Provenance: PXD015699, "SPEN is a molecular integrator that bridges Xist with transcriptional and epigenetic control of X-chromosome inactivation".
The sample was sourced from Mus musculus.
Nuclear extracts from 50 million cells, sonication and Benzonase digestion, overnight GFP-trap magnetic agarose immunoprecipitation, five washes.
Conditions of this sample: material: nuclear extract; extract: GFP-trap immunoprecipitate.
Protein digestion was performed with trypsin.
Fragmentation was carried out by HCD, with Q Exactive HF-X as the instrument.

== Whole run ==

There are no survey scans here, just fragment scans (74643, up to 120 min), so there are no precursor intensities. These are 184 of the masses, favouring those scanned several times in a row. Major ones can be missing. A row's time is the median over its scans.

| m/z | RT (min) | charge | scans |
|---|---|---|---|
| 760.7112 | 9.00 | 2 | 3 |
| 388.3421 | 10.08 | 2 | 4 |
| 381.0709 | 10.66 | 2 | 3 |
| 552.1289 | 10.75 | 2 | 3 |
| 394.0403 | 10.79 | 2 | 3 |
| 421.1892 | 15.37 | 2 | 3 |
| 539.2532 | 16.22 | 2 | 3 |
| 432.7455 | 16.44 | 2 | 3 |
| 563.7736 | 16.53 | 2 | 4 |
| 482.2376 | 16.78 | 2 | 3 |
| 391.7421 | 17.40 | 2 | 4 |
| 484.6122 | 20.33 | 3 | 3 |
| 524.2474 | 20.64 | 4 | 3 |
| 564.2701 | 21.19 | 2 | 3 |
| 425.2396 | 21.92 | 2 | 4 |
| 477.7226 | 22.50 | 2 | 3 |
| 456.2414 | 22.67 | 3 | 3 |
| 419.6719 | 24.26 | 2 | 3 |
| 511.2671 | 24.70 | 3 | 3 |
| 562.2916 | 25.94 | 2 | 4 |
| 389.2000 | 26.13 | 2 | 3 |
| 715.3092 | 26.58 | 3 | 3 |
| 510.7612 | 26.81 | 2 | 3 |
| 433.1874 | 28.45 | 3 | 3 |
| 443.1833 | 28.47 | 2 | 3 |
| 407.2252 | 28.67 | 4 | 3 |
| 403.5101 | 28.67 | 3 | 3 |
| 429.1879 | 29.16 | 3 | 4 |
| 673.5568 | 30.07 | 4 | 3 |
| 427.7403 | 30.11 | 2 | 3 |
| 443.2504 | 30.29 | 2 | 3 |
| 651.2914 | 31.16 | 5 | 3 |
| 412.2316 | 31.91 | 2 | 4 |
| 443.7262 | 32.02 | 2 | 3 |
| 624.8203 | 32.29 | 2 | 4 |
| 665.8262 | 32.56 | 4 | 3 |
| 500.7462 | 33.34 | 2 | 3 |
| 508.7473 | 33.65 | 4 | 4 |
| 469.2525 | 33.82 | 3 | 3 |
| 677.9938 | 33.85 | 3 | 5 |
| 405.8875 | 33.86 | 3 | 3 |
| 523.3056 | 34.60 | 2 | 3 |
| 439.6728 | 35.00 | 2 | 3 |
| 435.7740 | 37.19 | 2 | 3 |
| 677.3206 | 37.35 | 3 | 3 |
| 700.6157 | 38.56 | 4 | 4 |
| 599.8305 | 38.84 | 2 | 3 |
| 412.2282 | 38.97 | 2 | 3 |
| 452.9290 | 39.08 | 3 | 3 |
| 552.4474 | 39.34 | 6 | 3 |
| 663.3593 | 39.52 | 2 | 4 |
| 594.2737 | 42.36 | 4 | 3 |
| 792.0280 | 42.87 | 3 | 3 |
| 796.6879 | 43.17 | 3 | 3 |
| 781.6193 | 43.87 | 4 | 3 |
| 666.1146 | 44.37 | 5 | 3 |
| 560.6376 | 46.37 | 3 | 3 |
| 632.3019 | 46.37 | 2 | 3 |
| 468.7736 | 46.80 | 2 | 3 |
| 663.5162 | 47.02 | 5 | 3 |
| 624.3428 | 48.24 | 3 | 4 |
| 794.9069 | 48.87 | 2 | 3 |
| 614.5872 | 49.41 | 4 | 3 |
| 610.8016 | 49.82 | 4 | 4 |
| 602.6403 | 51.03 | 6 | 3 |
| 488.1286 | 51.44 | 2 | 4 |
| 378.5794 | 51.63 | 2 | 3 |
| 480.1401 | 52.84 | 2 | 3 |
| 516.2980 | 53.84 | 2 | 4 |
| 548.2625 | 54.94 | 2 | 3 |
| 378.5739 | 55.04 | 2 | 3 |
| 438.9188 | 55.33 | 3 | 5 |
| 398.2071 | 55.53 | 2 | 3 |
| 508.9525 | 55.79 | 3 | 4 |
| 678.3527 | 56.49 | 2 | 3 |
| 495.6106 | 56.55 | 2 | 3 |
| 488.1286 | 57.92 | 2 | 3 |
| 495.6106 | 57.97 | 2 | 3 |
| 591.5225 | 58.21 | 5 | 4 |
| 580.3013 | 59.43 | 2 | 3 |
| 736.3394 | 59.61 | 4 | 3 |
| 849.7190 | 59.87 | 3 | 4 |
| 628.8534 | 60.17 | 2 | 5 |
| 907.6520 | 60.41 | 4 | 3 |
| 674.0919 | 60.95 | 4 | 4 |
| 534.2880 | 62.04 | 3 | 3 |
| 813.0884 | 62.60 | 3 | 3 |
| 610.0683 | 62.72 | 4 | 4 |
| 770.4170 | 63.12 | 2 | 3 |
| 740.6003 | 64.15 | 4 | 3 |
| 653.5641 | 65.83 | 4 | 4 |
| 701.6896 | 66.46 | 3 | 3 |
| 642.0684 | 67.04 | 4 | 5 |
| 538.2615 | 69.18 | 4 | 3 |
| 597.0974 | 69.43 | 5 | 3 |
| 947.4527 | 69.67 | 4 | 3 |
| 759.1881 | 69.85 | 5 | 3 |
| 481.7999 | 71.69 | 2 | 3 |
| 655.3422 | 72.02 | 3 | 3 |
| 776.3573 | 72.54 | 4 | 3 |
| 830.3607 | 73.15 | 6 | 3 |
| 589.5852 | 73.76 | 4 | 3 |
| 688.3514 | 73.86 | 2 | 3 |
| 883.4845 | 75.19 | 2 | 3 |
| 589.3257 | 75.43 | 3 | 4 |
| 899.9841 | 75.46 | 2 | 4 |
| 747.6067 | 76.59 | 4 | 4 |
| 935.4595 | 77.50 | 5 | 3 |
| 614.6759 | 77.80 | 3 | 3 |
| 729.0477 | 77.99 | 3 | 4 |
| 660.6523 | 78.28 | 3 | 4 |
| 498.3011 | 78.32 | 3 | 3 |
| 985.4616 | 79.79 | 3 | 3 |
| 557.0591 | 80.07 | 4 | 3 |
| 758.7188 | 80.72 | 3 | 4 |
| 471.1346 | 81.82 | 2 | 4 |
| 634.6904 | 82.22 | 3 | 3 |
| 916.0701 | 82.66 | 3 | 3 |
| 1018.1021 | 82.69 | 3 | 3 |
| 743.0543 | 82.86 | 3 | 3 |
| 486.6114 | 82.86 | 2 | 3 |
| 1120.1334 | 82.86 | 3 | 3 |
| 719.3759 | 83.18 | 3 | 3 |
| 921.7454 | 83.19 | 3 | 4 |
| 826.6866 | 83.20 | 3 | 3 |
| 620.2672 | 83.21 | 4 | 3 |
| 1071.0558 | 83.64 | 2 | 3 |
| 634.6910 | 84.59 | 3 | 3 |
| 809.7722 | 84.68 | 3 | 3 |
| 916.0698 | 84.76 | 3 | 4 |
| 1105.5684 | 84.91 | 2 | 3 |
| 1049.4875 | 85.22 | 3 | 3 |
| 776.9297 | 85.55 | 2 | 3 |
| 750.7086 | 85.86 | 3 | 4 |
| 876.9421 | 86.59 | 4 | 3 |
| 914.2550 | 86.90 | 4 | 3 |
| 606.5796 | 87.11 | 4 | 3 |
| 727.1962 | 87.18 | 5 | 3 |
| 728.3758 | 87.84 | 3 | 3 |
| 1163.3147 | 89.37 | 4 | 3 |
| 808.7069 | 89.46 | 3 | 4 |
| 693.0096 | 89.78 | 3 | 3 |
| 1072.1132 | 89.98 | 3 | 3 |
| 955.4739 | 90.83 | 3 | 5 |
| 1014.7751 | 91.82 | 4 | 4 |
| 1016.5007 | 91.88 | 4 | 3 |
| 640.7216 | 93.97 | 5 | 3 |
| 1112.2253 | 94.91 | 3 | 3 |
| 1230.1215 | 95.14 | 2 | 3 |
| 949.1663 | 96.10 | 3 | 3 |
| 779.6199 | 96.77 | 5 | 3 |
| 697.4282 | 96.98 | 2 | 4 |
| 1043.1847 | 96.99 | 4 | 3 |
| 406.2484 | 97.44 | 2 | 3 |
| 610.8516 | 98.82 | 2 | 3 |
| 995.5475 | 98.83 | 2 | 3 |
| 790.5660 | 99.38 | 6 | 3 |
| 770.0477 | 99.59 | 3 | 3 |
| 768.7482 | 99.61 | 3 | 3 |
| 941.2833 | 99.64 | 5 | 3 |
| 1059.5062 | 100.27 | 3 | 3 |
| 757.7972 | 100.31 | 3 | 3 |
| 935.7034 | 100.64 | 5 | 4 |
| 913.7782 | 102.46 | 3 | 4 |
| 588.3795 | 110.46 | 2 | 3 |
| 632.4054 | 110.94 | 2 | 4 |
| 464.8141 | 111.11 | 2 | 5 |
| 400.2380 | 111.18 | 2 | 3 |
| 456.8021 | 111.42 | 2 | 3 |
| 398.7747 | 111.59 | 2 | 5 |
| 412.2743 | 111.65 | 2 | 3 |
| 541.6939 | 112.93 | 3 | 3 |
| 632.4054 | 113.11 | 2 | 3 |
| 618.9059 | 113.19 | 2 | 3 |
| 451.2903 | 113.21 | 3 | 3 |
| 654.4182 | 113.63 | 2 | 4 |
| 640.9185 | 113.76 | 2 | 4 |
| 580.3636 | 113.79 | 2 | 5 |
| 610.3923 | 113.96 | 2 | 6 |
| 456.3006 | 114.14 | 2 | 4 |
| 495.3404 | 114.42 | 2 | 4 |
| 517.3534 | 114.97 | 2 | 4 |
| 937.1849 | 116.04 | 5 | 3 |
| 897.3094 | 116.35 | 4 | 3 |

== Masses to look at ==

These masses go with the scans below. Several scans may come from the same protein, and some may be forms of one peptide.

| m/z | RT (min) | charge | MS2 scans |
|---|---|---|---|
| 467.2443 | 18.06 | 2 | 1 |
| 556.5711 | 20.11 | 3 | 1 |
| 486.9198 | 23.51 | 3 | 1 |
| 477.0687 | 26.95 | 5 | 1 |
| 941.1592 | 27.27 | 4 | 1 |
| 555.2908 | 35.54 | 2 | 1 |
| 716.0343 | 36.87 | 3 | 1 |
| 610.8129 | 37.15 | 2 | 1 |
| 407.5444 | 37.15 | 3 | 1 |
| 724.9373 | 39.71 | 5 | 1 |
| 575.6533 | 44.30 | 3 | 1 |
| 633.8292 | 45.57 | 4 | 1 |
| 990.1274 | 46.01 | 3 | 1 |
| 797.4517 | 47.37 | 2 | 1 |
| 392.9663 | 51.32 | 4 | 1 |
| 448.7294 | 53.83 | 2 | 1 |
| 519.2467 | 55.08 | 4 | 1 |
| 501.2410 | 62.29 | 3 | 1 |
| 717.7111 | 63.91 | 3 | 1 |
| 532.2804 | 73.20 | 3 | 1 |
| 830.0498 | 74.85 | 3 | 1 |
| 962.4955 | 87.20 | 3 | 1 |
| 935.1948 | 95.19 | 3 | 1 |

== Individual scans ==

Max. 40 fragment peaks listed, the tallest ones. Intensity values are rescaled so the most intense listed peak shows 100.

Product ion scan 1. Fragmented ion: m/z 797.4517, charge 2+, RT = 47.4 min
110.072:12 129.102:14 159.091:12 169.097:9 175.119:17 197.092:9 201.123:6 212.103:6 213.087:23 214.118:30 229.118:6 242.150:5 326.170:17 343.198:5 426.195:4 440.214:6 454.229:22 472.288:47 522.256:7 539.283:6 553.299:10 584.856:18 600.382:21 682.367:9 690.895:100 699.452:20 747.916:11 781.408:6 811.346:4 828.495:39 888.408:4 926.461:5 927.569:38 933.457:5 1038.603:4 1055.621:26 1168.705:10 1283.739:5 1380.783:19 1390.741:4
Hits: {"VNPDLQVEVKPSIR": "high"}
Peak labels: {"y1": 175.12, "b2-NH3": 197.09, "SI internal": 201.12, "NP internal": 212.10, "PD internal": 213.09, "b2": 214.12, "DL internal": 229.12, "LQ internal": 242.15, "PDL internal": 326.17, "b4": 426.20, "NPDL internal": 440.21, "PDLQ internal": 454.23, "y4": 472.29, "b5-NH3": 522.26, "b5": 539.28, "b10-NH3++": 553.30, "y10++": 584.86, "y5": 600.38, "y12++": 690.90, "y6": 699.45, "y13++": 747.92, "y7": 828.50, "y8": 927.57, "y9-NH3": 1038.60, "y9": 1055.62, "y10": 1168.71, "y11": 1283.74, "y12": 1380.78}

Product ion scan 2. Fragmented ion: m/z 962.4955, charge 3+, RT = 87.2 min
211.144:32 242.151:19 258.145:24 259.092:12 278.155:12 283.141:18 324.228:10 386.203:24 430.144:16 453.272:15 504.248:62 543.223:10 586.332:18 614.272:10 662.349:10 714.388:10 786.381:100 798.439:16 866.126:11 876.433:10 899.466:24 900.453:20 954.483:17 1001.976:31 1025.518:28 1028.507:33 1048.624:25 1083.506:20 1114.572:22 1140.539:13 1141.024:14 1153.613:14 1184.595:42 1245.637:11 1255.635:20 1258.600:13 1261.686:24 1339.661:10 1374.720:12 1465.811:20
Hits: {"SGIQPSTTTQLFLQQAGVELPGQPEMK": "fairly high"}
Peak labels: {"LP internal": 211.14, "IQ internal": 242.15, "b3": 258.15, "y2": 278.16, "PGQ internal": 283.14, "b4": 386.20, "y4": 504.25, "y7": 786.38, "y8": 899.47, "y9": 1028.51, "b11": 1114.57, "y11": 1184.60, "y12": 1255.64, "b13": 1374.72}

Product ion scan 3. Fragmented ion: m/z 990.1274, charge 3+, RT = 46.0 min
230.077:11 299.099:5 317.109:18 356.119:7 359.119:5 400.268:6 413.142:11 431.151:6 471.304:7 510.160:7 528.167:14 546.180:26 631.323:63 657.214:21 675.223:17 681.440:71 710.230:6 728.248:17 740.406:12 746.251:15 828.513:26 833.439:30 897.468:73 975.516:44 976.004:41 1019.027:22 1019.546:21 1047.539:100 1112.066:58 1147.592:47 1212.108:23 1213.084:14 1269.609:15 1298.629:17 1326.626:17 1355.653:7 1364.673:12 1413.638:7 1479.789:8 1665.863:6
Hits: {"SGGDGGDEAEGSGVGAGEGETVQHFPLARPK": "high"}
Peak labels: {"GGD internal": 230.08, "b4-H2O": 299.10, "b4": 317.11, "b5-H2O": 356.12, "GGDE internal": 359.12, "y3": 400.27, "b6-H2O": 413.14, "b6": 431.15, "y4": 471.30, "b7-H2O": 528.17, "b7": 546.18, "b8-H2O": 657.21, "b8": 675.22, "y6": 681.44, "b9-H2O": 728.25, "y13++": 740.41, "b9": 746.25, "y7": 828.51, "y15++": 833.44, "y17++": 897.47, "y19++": 975.52, "y20++": 1019.03, "y21++": 1047.54, "y22++": 1112.07, "y23++": 1147.59, "y24++": 1212.11, "y25++": 1269.61, "y27++": 1326.63, "y13": 1479.79, "y15": 1665.86}

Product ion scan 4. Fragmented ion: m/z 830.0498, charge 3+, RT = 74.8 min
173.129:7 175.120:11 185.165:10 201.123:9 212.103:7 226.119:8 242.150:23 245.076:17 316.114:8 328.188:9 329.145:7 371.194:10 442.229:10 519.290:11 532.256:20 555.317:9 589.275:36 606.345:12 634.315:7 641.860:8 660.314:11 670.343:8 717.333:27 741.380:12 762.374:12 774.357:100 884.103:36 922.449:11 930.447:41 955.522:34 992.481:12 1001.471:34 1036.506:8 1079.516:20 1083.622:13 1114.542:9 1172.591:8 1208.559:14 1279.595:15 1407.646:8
Hits: {"LQEALDAEMLEDEAGVGGAGPGGACK": "high"}
Peak labels: {"GPG internal": 212.10, "AGP internal": 226.12, "b2": 242.15, "ED internal": 245.08, "DAE internal": 316.11, "QEA internal": 329.15, "b3": 371.19, "b4": 442.23, "y6": 532.26, "b5": 555.32, "y7": 589.28, "y8": 660.31, "b6": 670.34, "y9": 717.33, "b7": 741.38, "y10": 774.36, "y12": 930.45, "b9": 1001.47, "b10": 1114.54}
Looks chimeric with: TVNREELLKQAESVMQDLGSSR (3+), giving y1 175.12, b2 201.12, y5 519.29, y6 634.32, y7 762.37, b8 955.52, y9 992.48, y10 1079.52, b9 1083.62, y11 1208.56, y12 1279.60, y13 1407.65

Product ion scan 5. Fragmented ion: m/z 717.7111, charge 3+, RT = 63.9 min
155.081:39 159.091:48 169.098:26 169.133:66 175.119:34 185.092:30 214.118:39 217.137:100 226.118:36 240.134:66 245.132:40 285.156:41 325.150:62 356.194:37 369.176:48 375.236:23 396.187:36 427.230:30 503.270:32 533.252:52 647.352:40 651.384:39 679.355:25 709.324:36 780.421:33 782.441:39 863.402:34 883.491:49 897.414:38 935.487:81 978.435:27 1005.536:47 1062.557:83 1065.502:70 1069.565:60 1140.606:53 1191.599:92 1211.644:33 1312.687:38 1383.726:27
Hits: {"QAAAAAAAAAATAAWTGTTFTKK": "fairly high"}
Peak labels: {"imm W": 159.09, "AAA internal": 214.12, "AAAA internal": 285.16, "b4-NH3": 325.15, "b5-NH3": 396.19, "b9-H2O": 679.36, "y7": 782.44, "y8": 883.49, "y9": 1069.57, "y10": 1140.61, "y11": 1211.64, "y12": 1312.69, "y13": 1383.73}

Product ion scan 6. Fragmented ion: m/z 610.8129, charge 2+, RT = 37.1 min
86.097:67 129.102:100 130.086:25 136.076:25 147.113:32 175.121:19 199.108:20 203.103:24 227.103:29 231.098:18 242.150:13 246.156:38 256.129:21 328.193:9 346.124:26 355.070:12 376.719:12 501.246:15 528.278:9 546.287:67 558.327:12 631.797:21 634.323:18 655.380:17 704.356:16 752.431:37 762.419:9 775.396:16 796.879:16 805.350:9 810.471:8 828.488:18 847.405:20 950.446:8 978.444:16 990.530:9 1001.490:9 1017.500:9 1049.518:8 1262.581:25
Hits: {"TEDLKGIDCVK": "high"}
Peak labels: {"imm L/I": 86.10, "y1-H2O": 129.10, "y1-NH3": 130.09, "y1": 147.11, "a2": 203.10, "b2": 231.10, "b3": 346.12, "y6": 634.32, "y7": 762.42, "y9": 990.53}
Looks chimeric with: KALLATETPEASAPGTSGK (3+), giving y6 546.29, y8 704.36, y9 775.40, b8 828.49, y11 1001.49

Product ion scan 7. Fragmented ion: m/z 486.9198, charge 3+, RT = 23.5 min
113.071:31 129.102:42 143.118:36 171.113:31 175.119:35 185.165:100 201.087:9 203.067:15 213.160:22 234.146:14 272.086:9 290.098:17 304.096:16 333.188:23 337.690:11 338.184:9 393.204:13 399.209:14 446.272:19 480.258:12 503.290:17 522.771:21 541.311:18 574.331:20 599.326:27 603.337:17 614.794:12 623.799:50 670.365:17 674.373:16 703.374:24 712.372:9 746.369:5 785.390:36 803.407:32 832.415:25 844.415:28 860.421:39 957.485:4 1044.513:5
Hits: {"LVSDSLSEHEKSK": "fairly high"}
Peak labels: {"y1-H2O": 129.10, "a2": 185.17, "b2": 213.16, "y2": 234.15, "SDS-H2O internal": 272.09, "SDS internal": 290.10, "y9++": 522.77, "y11-H2O++": 614.79, "y11++": 623.80, "y7": 844.42, "y8": 957.49, "y9": 1044.51}
Looks chimeric with: GMDASLSHR (2+), giving y1 175.12, b3 304.10, y3 399.21, y5 599.33, y6 670.37, y7 785.39

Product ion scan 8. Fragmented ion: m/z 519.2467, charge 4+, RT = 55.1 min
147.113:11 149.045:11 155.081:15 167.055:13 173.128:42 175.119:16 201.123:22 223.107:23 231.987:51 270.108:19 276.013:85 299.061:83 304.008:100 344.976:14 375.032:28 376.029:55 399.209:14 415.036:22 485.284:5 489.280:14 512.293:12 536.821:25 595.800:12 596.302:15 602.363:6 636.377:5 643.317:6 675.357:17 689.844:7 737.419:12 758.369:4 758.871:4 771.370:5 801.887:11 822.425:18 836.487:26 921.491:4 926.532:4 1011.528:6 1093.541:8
Hits: {"GPSTESGFYHDFFLGKER": "fairly high"}
Peak labels: {"b2": 155.08, "y1": 175.12, "y4": 489.28, "y5": 602.36, "y12++": 758.37, "y12++ iso1": 758.87, "y13++": 801.89, "y8": 1011.53}

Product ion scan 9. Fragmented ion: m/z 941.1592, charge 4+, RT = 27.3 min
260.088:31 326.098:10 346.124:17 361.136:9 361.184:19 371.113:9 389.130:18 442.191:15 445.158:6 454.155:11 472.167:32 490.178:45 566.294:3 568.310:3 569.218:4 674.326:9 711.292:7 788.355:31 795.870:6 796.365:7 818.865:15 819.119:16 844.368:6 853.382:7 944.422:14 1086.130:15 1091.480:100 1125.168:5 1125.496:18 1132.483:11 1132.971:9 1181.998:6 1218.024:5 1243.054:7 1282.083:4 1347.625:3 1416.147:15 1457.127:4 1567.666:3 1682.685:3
Hits: {"SGDETPGSEAPGDKAVEEQGDDQDSEKSKPAGSDGER": "fairly high"}
Peak labels: {"b3": 260.09, "DET internal": 346.12, "a4": 361.14, "y3": 361.18, "b4-H2O": 371.11, "b4": 389.13, "PGSEA internal": 442.19, "b5-H2O": 472.17, "b5": 490.18, "y11++": 566.29, "PGDKAV internal": 568.31, "b6-H2O": 569.22, "y13++": 674.33, "y8": 788.36, "y15++": 795.87, "y15++ iso1": 796.37, "y16-H2O++": 844.37, "y16++": 853.38, "y27+++": 944.42, "y32+++": 1091.48, "y33+++": 1125.17, "y33+++ iso1": 1125.50, "y21++": 1132.48, "y22++": 1182.00, "y27++": 1416.15}

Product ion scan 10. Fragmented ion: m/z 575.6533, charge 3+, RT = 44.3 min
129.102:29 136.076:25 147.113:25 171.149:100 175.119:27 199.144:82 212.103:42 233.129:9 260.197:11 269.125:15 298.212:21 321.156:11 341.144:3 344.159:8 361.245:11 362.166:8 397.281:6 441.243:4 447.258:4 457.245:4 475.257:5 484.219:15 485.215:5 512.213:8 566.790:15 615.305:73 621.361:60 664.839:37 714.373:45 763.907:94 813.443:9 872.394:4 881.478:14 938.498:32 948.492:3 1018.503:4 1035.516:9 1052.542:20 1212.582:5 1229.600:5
Hits: {"VVVVVPNEEDWKRR": "high"}
Peak labels: {"a2": 171.15, "y1": 175.12, "b2": 199.14, "PN internal": 212.10, "b3": 298.21, "PNE internal": 341.14, "b4": 397.28, "y9++": 615.31, "y10++": 664.84, "y11++": 714.37, "y12++": 763.91, "y13++": 813.44, "y7": 1018.50, "y9-NH3": 1212.58, "y9": 1229.60}

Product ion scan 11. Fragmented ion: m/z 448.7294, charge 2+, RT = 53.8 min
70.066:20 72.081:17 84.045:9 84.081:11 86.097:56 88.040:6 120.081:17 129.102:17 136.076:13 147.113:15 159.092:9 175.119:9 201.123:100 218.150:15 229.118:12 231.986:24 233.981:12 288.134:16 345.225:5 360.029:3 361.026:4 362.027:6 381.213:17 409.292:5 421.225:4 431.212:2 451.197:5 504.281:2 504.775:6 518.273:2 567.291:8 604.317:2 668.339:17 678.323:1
Hits: {"DLTWYAK": "high"}
Peak labels: {"imm K-NH3": 84.08, "imm L/I": 86.10, "a1": 88.04, "y1-H2O": 129.10, "imm Y": 136.08, "y1": 147.11, "imm W": 159.09, "a2": 201.12, "y2": 218.15, "b2": 229.12, "TW internal": 288.13, "y3": 381.21, "TWY internal": 451.20, "y4": 567.29, "y5": 668.34}

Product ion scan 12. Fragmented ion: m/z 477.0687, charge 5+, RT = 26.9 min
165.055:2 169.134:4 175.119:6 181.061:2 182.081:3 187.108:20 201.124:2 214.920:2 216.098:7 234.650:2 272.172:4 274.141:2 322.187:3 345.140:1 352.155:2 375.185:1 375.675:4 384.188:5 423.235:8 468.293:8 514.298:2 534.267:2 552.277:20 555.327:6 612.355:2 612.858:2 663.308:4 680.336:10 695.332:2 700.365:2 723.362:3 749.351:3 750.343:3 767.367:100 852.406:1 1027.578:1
Hits: none found

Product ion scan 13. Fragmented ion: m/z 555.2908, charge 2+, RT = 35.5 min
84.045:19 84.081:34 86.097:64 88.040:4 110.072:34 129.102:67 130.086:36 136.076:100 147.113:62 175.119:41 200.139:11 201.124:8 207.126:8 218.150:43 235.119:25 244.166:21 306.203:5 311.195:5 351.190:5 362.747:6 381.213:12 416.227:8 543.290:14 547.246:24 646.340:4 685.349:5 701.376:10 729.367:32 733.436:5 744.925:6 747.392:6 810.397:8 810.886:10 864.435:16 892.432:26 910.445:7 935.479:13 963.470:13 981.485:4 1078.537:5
Relative to scan 11, the neutral mass is about 213.12 Da heavier. Recurring here: scan 11's y1, y2 and y3.
Hits: {"GRDLTWYAK": "high"}
Peak labels: {"imm K-NH3": 84.08, "imm L/I": 86.10, "imm D": 88.04, "y1-H2O": 129.10, "y1-NH3": 130.09, "imm Y": 136.08, "y1": 147.11, "y2-H2O": 200.14, "y2-NH3": 201.12, "y2": 218.15, "y3": 381.21, "b5": 543.29, "a6": 701.38, "b6": 729.37, "a7": 864.44, "b7": 892.43, "a8": 935.48, "b8": 963.47}

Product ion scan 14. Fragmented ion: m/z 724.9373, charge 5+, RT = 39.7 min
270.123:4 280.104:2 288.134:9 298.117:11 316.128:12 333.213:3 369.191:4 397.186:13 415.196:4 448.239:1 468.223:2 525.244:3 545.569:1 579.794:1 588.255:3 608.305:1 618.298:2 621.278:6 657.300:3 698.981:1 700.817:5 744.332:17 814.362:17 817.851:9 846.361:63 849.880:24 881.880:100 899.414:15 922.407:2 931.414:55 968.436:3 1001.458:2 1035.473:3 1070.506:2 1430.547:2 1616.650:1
Hits: {"QKWFQCFDGITSILFMVSSSEYDQVLM[Oxidation]EDR with an M+2 precursor": "very low", "QKWFQCFDGITSILFM[Oxidation]VSSSEYDQVLMEDR with an M+2 precursor": "very low"}
The site of the modification is ambiguous.
Peak labels under the best match: {"b10-H2O++": 618.30, "y10++": 657.30, "y11++": 700.82, "y12++": 744.33, "b7": 968.44}

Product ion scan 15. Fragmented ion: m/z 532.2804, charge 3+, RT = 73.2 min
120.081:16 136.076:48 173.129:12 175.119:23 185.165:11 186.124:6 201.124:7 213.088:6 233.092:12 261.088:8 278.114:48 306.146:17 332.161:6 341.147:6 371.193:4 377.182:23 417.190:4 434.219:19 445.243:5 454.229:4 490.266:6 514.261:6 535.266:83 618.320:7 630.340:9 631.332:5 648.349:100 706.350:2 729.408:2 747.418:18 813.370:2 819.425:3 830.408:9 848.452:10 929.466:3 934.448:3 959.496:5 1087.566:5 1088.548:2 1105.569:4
Hits: {"YNVLGAETVLTQMR": "high"}
Peak labels: {"imm Y": 136.08, "TV-CO internal": 173.13, "y1": 175.12, "TV internal": 201.12, "b2-NH3": 261.09, "b2": 278.11, "LGAE internal": 371.19, "b3": 377.18, "y3-NH3": 417.19, "y3": 434.22, "b4": 490.27, "y4": 535.27, "b6": 618.32, "y5-H2O": 630.34, "y5": 648.35, "y6-H2O": 729.41, "y6": 747.42, "b8-H2O": 830.41, "b9-H2O": 929.47, "y8-H2O": 959.50, "y10-H2O": 1087.57, "y10-NH3": 1088.55, "y10": 1105.57}

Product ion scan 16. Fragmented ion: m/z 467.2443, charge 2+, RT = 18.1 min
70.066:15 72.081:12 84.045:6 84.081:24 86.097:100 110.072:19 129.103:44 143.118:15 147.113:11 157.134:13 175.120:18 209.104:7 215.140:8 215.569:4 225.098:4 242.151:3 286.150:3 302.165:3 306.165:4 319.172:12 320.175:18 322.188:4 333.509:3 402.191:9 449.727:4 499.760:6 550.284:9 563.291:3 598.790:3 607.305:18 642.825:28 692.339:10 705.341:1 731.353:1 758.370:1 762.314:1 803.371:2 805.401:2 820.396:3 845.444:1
Hits: {"IQEEKMR": "fairly high", "LQEEMKR": "very low"}
More than one peptide fits the precursor and some of the fragments.
Peak labels under the best match: {"imm E-H2O": 84.05, "imm K-NH3": 84.08, "imm L/I": 86.10, "y1": 175.12, "b2": 242.15, "y2": 306.17, "y6-NH3++": 402.19, "y4": 563.29, "y5": 692.34, "y6-NH3": 803.37, "y6": 820.40}

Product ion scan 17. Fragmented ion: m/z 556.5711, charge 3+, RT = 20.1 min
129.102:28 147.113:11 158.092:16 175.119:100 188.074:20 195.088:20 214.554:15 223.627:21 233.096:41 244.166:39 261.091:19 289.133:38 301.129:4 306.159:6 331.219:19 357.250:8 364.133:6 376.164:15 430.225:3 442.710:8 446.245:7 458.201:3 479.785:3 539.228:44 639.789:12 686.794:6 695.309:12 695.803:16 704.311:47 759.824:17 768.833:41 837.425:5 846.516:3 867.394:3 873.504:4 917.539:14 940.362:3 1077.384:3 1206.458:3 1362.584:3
Hits: {"MEEEQHHWDDRR": "high"}
Peak labels: {"y1-NH3": 158.09, "y1": 175.12, "y3++": 223.63, "a2": 233.10, "b2": 261.09, "y2": 331.22, "y6++": 442.71, "y3": 446.25, "y9++": 639.79, "y10-H2O++": 695.31, "y10-NH3++": 695.80, "y10++": 704.31, "y11-H2O++": 759.82, "y11++": 768.83, "y6-NH3": 867.39}

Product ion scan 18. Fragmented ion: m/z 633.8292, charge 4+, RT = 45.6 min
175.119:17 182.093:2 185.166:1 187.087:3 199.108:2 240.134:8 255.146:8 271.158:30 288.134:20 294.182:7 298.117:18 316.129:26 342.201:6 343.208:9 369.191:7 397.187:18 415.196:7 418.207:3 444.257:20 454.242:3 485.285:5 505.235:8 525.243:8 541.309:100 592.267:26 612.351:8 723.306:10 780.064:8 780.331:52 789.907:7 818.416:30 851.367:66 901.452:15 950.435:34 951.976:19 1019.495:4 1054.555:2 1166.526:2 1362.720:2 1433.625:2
Hits: {"LGLSVFTHHRVDSEGPSTAPTAPR": "fairly high"}
Peak labels: {"y1": 175.12, "PT internal": 199.11, "y2-NH3": 255.15, "y5++": 271.16, "y3": 343.21, "y4": 444.26, "y5": 541.31, "y6": 612.35, "b14++": 789.91, "b15++": 818.42, "b17-H2O++": 901.45, "b18-H2O++": 951.98, "b12": 1362.72}

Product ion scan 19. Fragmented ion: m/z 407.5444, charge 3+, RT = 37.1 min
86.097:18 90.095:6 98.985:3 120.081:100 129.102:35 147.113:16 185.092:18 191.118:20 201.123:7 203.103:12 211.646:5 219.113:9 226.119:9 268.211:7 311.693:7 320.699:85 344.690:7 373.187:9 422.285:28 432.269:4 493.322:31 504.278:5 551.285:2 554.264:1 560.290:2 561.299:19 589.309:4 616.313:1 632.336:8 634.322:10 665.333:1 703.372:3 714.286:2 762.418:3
The same neutral mass as scan 6, in a different charge state and at about the same time. Recurring here: that scan's y1, y6 and y7.
Hits: {"TEDLKGIDCVK": "fairly high"}
Peak labels: {"imm L/I": 86.10, "y1-H2O": 129.10, "y1": 147.11, "a2": 203.10, "y10-H2O++": 551.29, "y10++": 560.29, "y6-H2O": 616.31, "y6": 634.32, "y7": 762.42}

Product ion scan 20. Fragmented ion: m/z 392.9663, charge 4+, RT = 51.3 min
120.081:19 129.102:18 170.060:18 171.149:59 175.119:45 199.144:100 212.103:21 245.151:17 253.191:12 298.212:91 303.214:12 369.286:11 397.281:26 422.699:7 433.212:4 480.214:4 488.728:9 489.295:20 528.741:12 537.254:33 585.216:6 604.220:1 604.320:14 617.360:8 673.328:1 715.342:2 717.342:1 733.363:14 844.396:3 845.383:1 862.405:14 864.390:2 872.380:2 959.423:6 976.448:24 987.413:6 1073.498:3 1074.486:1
Compared with scan 10, the neutral mass is about 156.10 Da lighter. Recurring here: scan 10's b2, b3, b4 and y1. Moved by the same mass, divided by the ion's charge: that scan's y7 to 862.41 (y6 here), y9 to 1073.50 (y8 here), y9++ to 537.25 (y8++ here).
Hits: {"VVVVVPNEEDWKR": "high"}
Peak labels: {"a2": 171.15, "y1": 175.12, "b2": 199.14, "PN internal": 212.10, "y3++": 245.15, "b3": 298.21, "y2": 303.21, "a4": 369.29, "b4": 397.28, "y6-H2O++": 422.70, "y7-NH3++": 480.21, "y7++": 488.73, "y3": 489.30, "y8-NH3++": 528.74, "y8++": 537.25, "PNEED internal": 585.22, "y4": 604.32, "y5": 733.36, "y6-H2O": 844.40, "y6-NH3": 845.38, "y6": 862.41, "y7-NH3": 959.42, "y7": 976.45, "y8": 1073.50}

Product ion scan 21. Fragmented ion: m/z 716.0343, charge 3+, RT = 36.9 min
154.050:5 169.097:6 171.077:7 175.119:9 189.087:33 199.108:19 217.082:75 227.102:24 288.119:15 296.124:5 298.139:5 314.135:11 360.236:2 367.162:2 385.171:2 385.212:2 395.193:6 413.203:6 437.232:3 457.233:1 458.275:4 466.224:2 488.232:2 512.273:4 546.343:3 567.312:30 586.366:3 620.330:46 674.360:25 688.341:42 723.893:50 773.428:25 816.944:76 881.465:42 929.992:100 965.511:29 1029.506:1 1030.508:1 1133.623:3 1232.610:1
Hits: {"SEAPESVVVDYNNRKPVSR": "high"}
Peak labels: {"AP internal": 169.10, "y1": 175.12, "a2": 189.09, "PE-CO internal": 199.11, "b2": 217.08, "PE internal": 227.10, "b3": 288.12, "PES-H2O internal": 296.12, "EAP internal": 298.14, "PES internal": 314.14, "b4-H2O": 367.16, "b4": 385.17, "PESV internal": 413.20, "y4": 458.28, "PESVV internal": 512.27, "y9++": 567.31, "y5": 586.37, "y16+++": 620.33, "y11++": 674.36, "y12++": 723.89, "y13++": 773.43, "y14++": 816.94, "y15++": 881.47, "y16++": 929.99, "y17++": 965.51, "y9": 1133.62}

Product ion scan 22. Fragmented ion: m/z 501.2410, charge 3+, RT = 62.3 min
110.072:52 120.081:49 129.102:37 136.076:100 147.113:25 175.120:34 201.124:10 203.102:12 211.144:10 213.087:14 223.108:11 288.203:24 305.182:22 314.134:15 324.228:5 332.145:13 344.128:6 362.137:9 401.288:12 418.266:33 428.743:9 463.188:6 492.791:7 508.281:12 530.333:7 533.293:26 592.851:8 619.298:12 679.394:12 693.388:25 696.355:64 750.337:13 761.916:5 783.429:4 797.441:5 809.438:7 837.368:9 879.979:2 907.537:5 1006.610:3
Hits: {"TTEMETIYDLGTK": "high"}
Peak labels: {"y1-H2O": 129.10, "imm Y": 136.08, "y1": 147.11, "y4-NH3++": 201.12, "b2": 203.10, "y3": 305.18, "b3-H2O": 314.13, "b3": 332.15, "TEM-H2O internal": 344.13, "TEM internal": 362.14, "y4": 418.27, "b4": 463.19, "y5": 533.29, "y6": 696.36, "y7": 809.44}

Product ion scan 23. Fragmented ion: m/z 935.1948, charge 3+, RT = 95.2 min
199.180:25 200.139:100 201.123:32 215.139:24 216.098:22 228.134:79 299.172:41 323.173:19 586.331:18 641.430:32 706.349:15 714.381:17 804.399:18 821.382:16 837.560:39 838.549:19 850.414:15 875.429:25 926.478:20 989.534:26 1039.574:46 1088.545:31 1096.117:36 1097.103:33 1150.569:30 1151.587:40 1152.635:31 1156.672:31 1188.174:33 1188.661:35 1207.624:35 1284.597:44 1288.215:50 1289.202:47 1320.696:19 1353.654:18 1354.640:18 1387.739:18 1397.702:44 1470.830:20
Hits: {"NLAEALLTYETLDAKEIQIVLEGKK with an M+1 precursor": "fairly high"}
Peak labels: {"a2": 200.14, "b2": 228.13, "b3": 299.17, "b9": 989.53, "y18++": 1039.57, "y19++": 1096.12, "y21++": 1188.17, "y23++": 1288.22}

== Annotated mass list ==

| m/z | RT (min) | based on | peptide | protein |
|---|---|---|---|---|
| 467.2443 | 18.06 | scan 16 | IQEEKMR | Zfr |
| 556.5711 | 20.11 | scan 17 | MEEEQHHWDDRR | Zfr |
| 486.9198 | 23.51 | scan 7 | LVSDSLSEHEKSK | Zfr |
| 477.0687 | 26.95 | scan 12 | unassigned | - |
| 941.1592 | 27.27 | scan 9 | SGDETPGSEAPGDKAVEEQGDDQDSEKSKPAGSDGER | Hnrnpul2 |
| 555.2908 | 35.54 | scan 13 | GRDLTWYAK | Mmtag2 |
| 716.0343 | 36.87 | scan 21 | SEAPESVVVDYNNRKPVSR | Zbtb10 |
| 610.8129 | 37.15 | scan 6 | TEDLKGIDCVK | Zfr |
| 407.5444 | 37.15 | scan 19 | TEDLKGIDCVK | Zfr |
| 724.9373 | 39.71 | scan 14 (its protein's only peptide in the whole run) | QKWFQCFDGITSILFMVSSSEYDQVLM[Oxidation]EDR with an M+2 precursor (only a guess) | Gna12, if the peptide is right (rests on one peptide) |
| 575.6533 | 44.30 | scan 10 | VVVVVPNEEDWKRR | Hnrnpul2 |
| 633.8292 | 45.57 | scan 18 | LGLSVFTHHRVDSEGPSTAPTAPR | Mmtag2 |
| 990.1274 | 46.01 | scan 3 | SGGDGGDEAEGSGVGAGEGETVQHFPLARPK | Zbtb10 |
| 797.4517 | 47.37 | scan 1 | VNPDLQVEVKPSIR | Zfr |
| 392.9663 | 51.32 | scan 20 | VVVVVPNEEDWKR | Hnrnpul2 |
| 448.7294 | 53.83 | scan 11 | DLTWYAK | Mmtag2 |
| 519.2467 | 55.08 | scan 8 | GPSTESGFYHDFFLGKER | Tars2 |
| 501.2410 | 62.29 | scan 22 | TTEMETIYDLGTK | Ruvbl2 |
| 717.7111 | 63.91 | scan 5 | QAAAAAAAAAATAAWTGTTFTKK | Zfr |
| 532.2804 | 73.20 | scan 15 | YNVLGAETVLTQMR | Hnrnpul2 |
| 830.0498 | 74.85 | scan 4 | LQEALDAEMLEDEAGVGGAGPGGACK | Hnrnpul2 |
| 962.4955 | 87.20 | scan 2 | SGIQPSTTTQLFLQQAGVELPGQPEMK | Rreb1 |
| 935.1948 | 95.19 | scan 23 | NLAEALLTYETLDAKEIQIVLEGKK with an M+1 precursor | Yme1l1 |

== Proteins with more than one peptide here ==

- Scans 1, 5, 6, 7, 16, 17 and 19: 6 peptides of Zinc finger RNA-binding protein (Zfr, O88532). These scans cover residues 289-311, 517-527, 614-627, 631-637, 671-682 and 757-769 of its 1074 residues.
- Scans 3 and 21: 2 peptides of Zinc finger and BTB domain containing 10 (Zbtb10, E9Q8X5). These scans cover residues 203-233 and 462-480 of its 861 residues.
- Scans 4, 9, 10, 15 and 20: 5 peptides of Heterogeneous nuclear ribonucleoprotein U-like protein 2 (Hnrnpul2, Q00PI9). These scans cover residues 33-58, 159-195, 479-492 and 557-570 of its 745 residues.
- Scans 11, 13 and 18: 3 peptides of Multiple myeloma tumor-associated protein 2 homolog (Mmtag2, Q99LX5). These scans cover residues 45-53 and 143-166 of its 260 residues.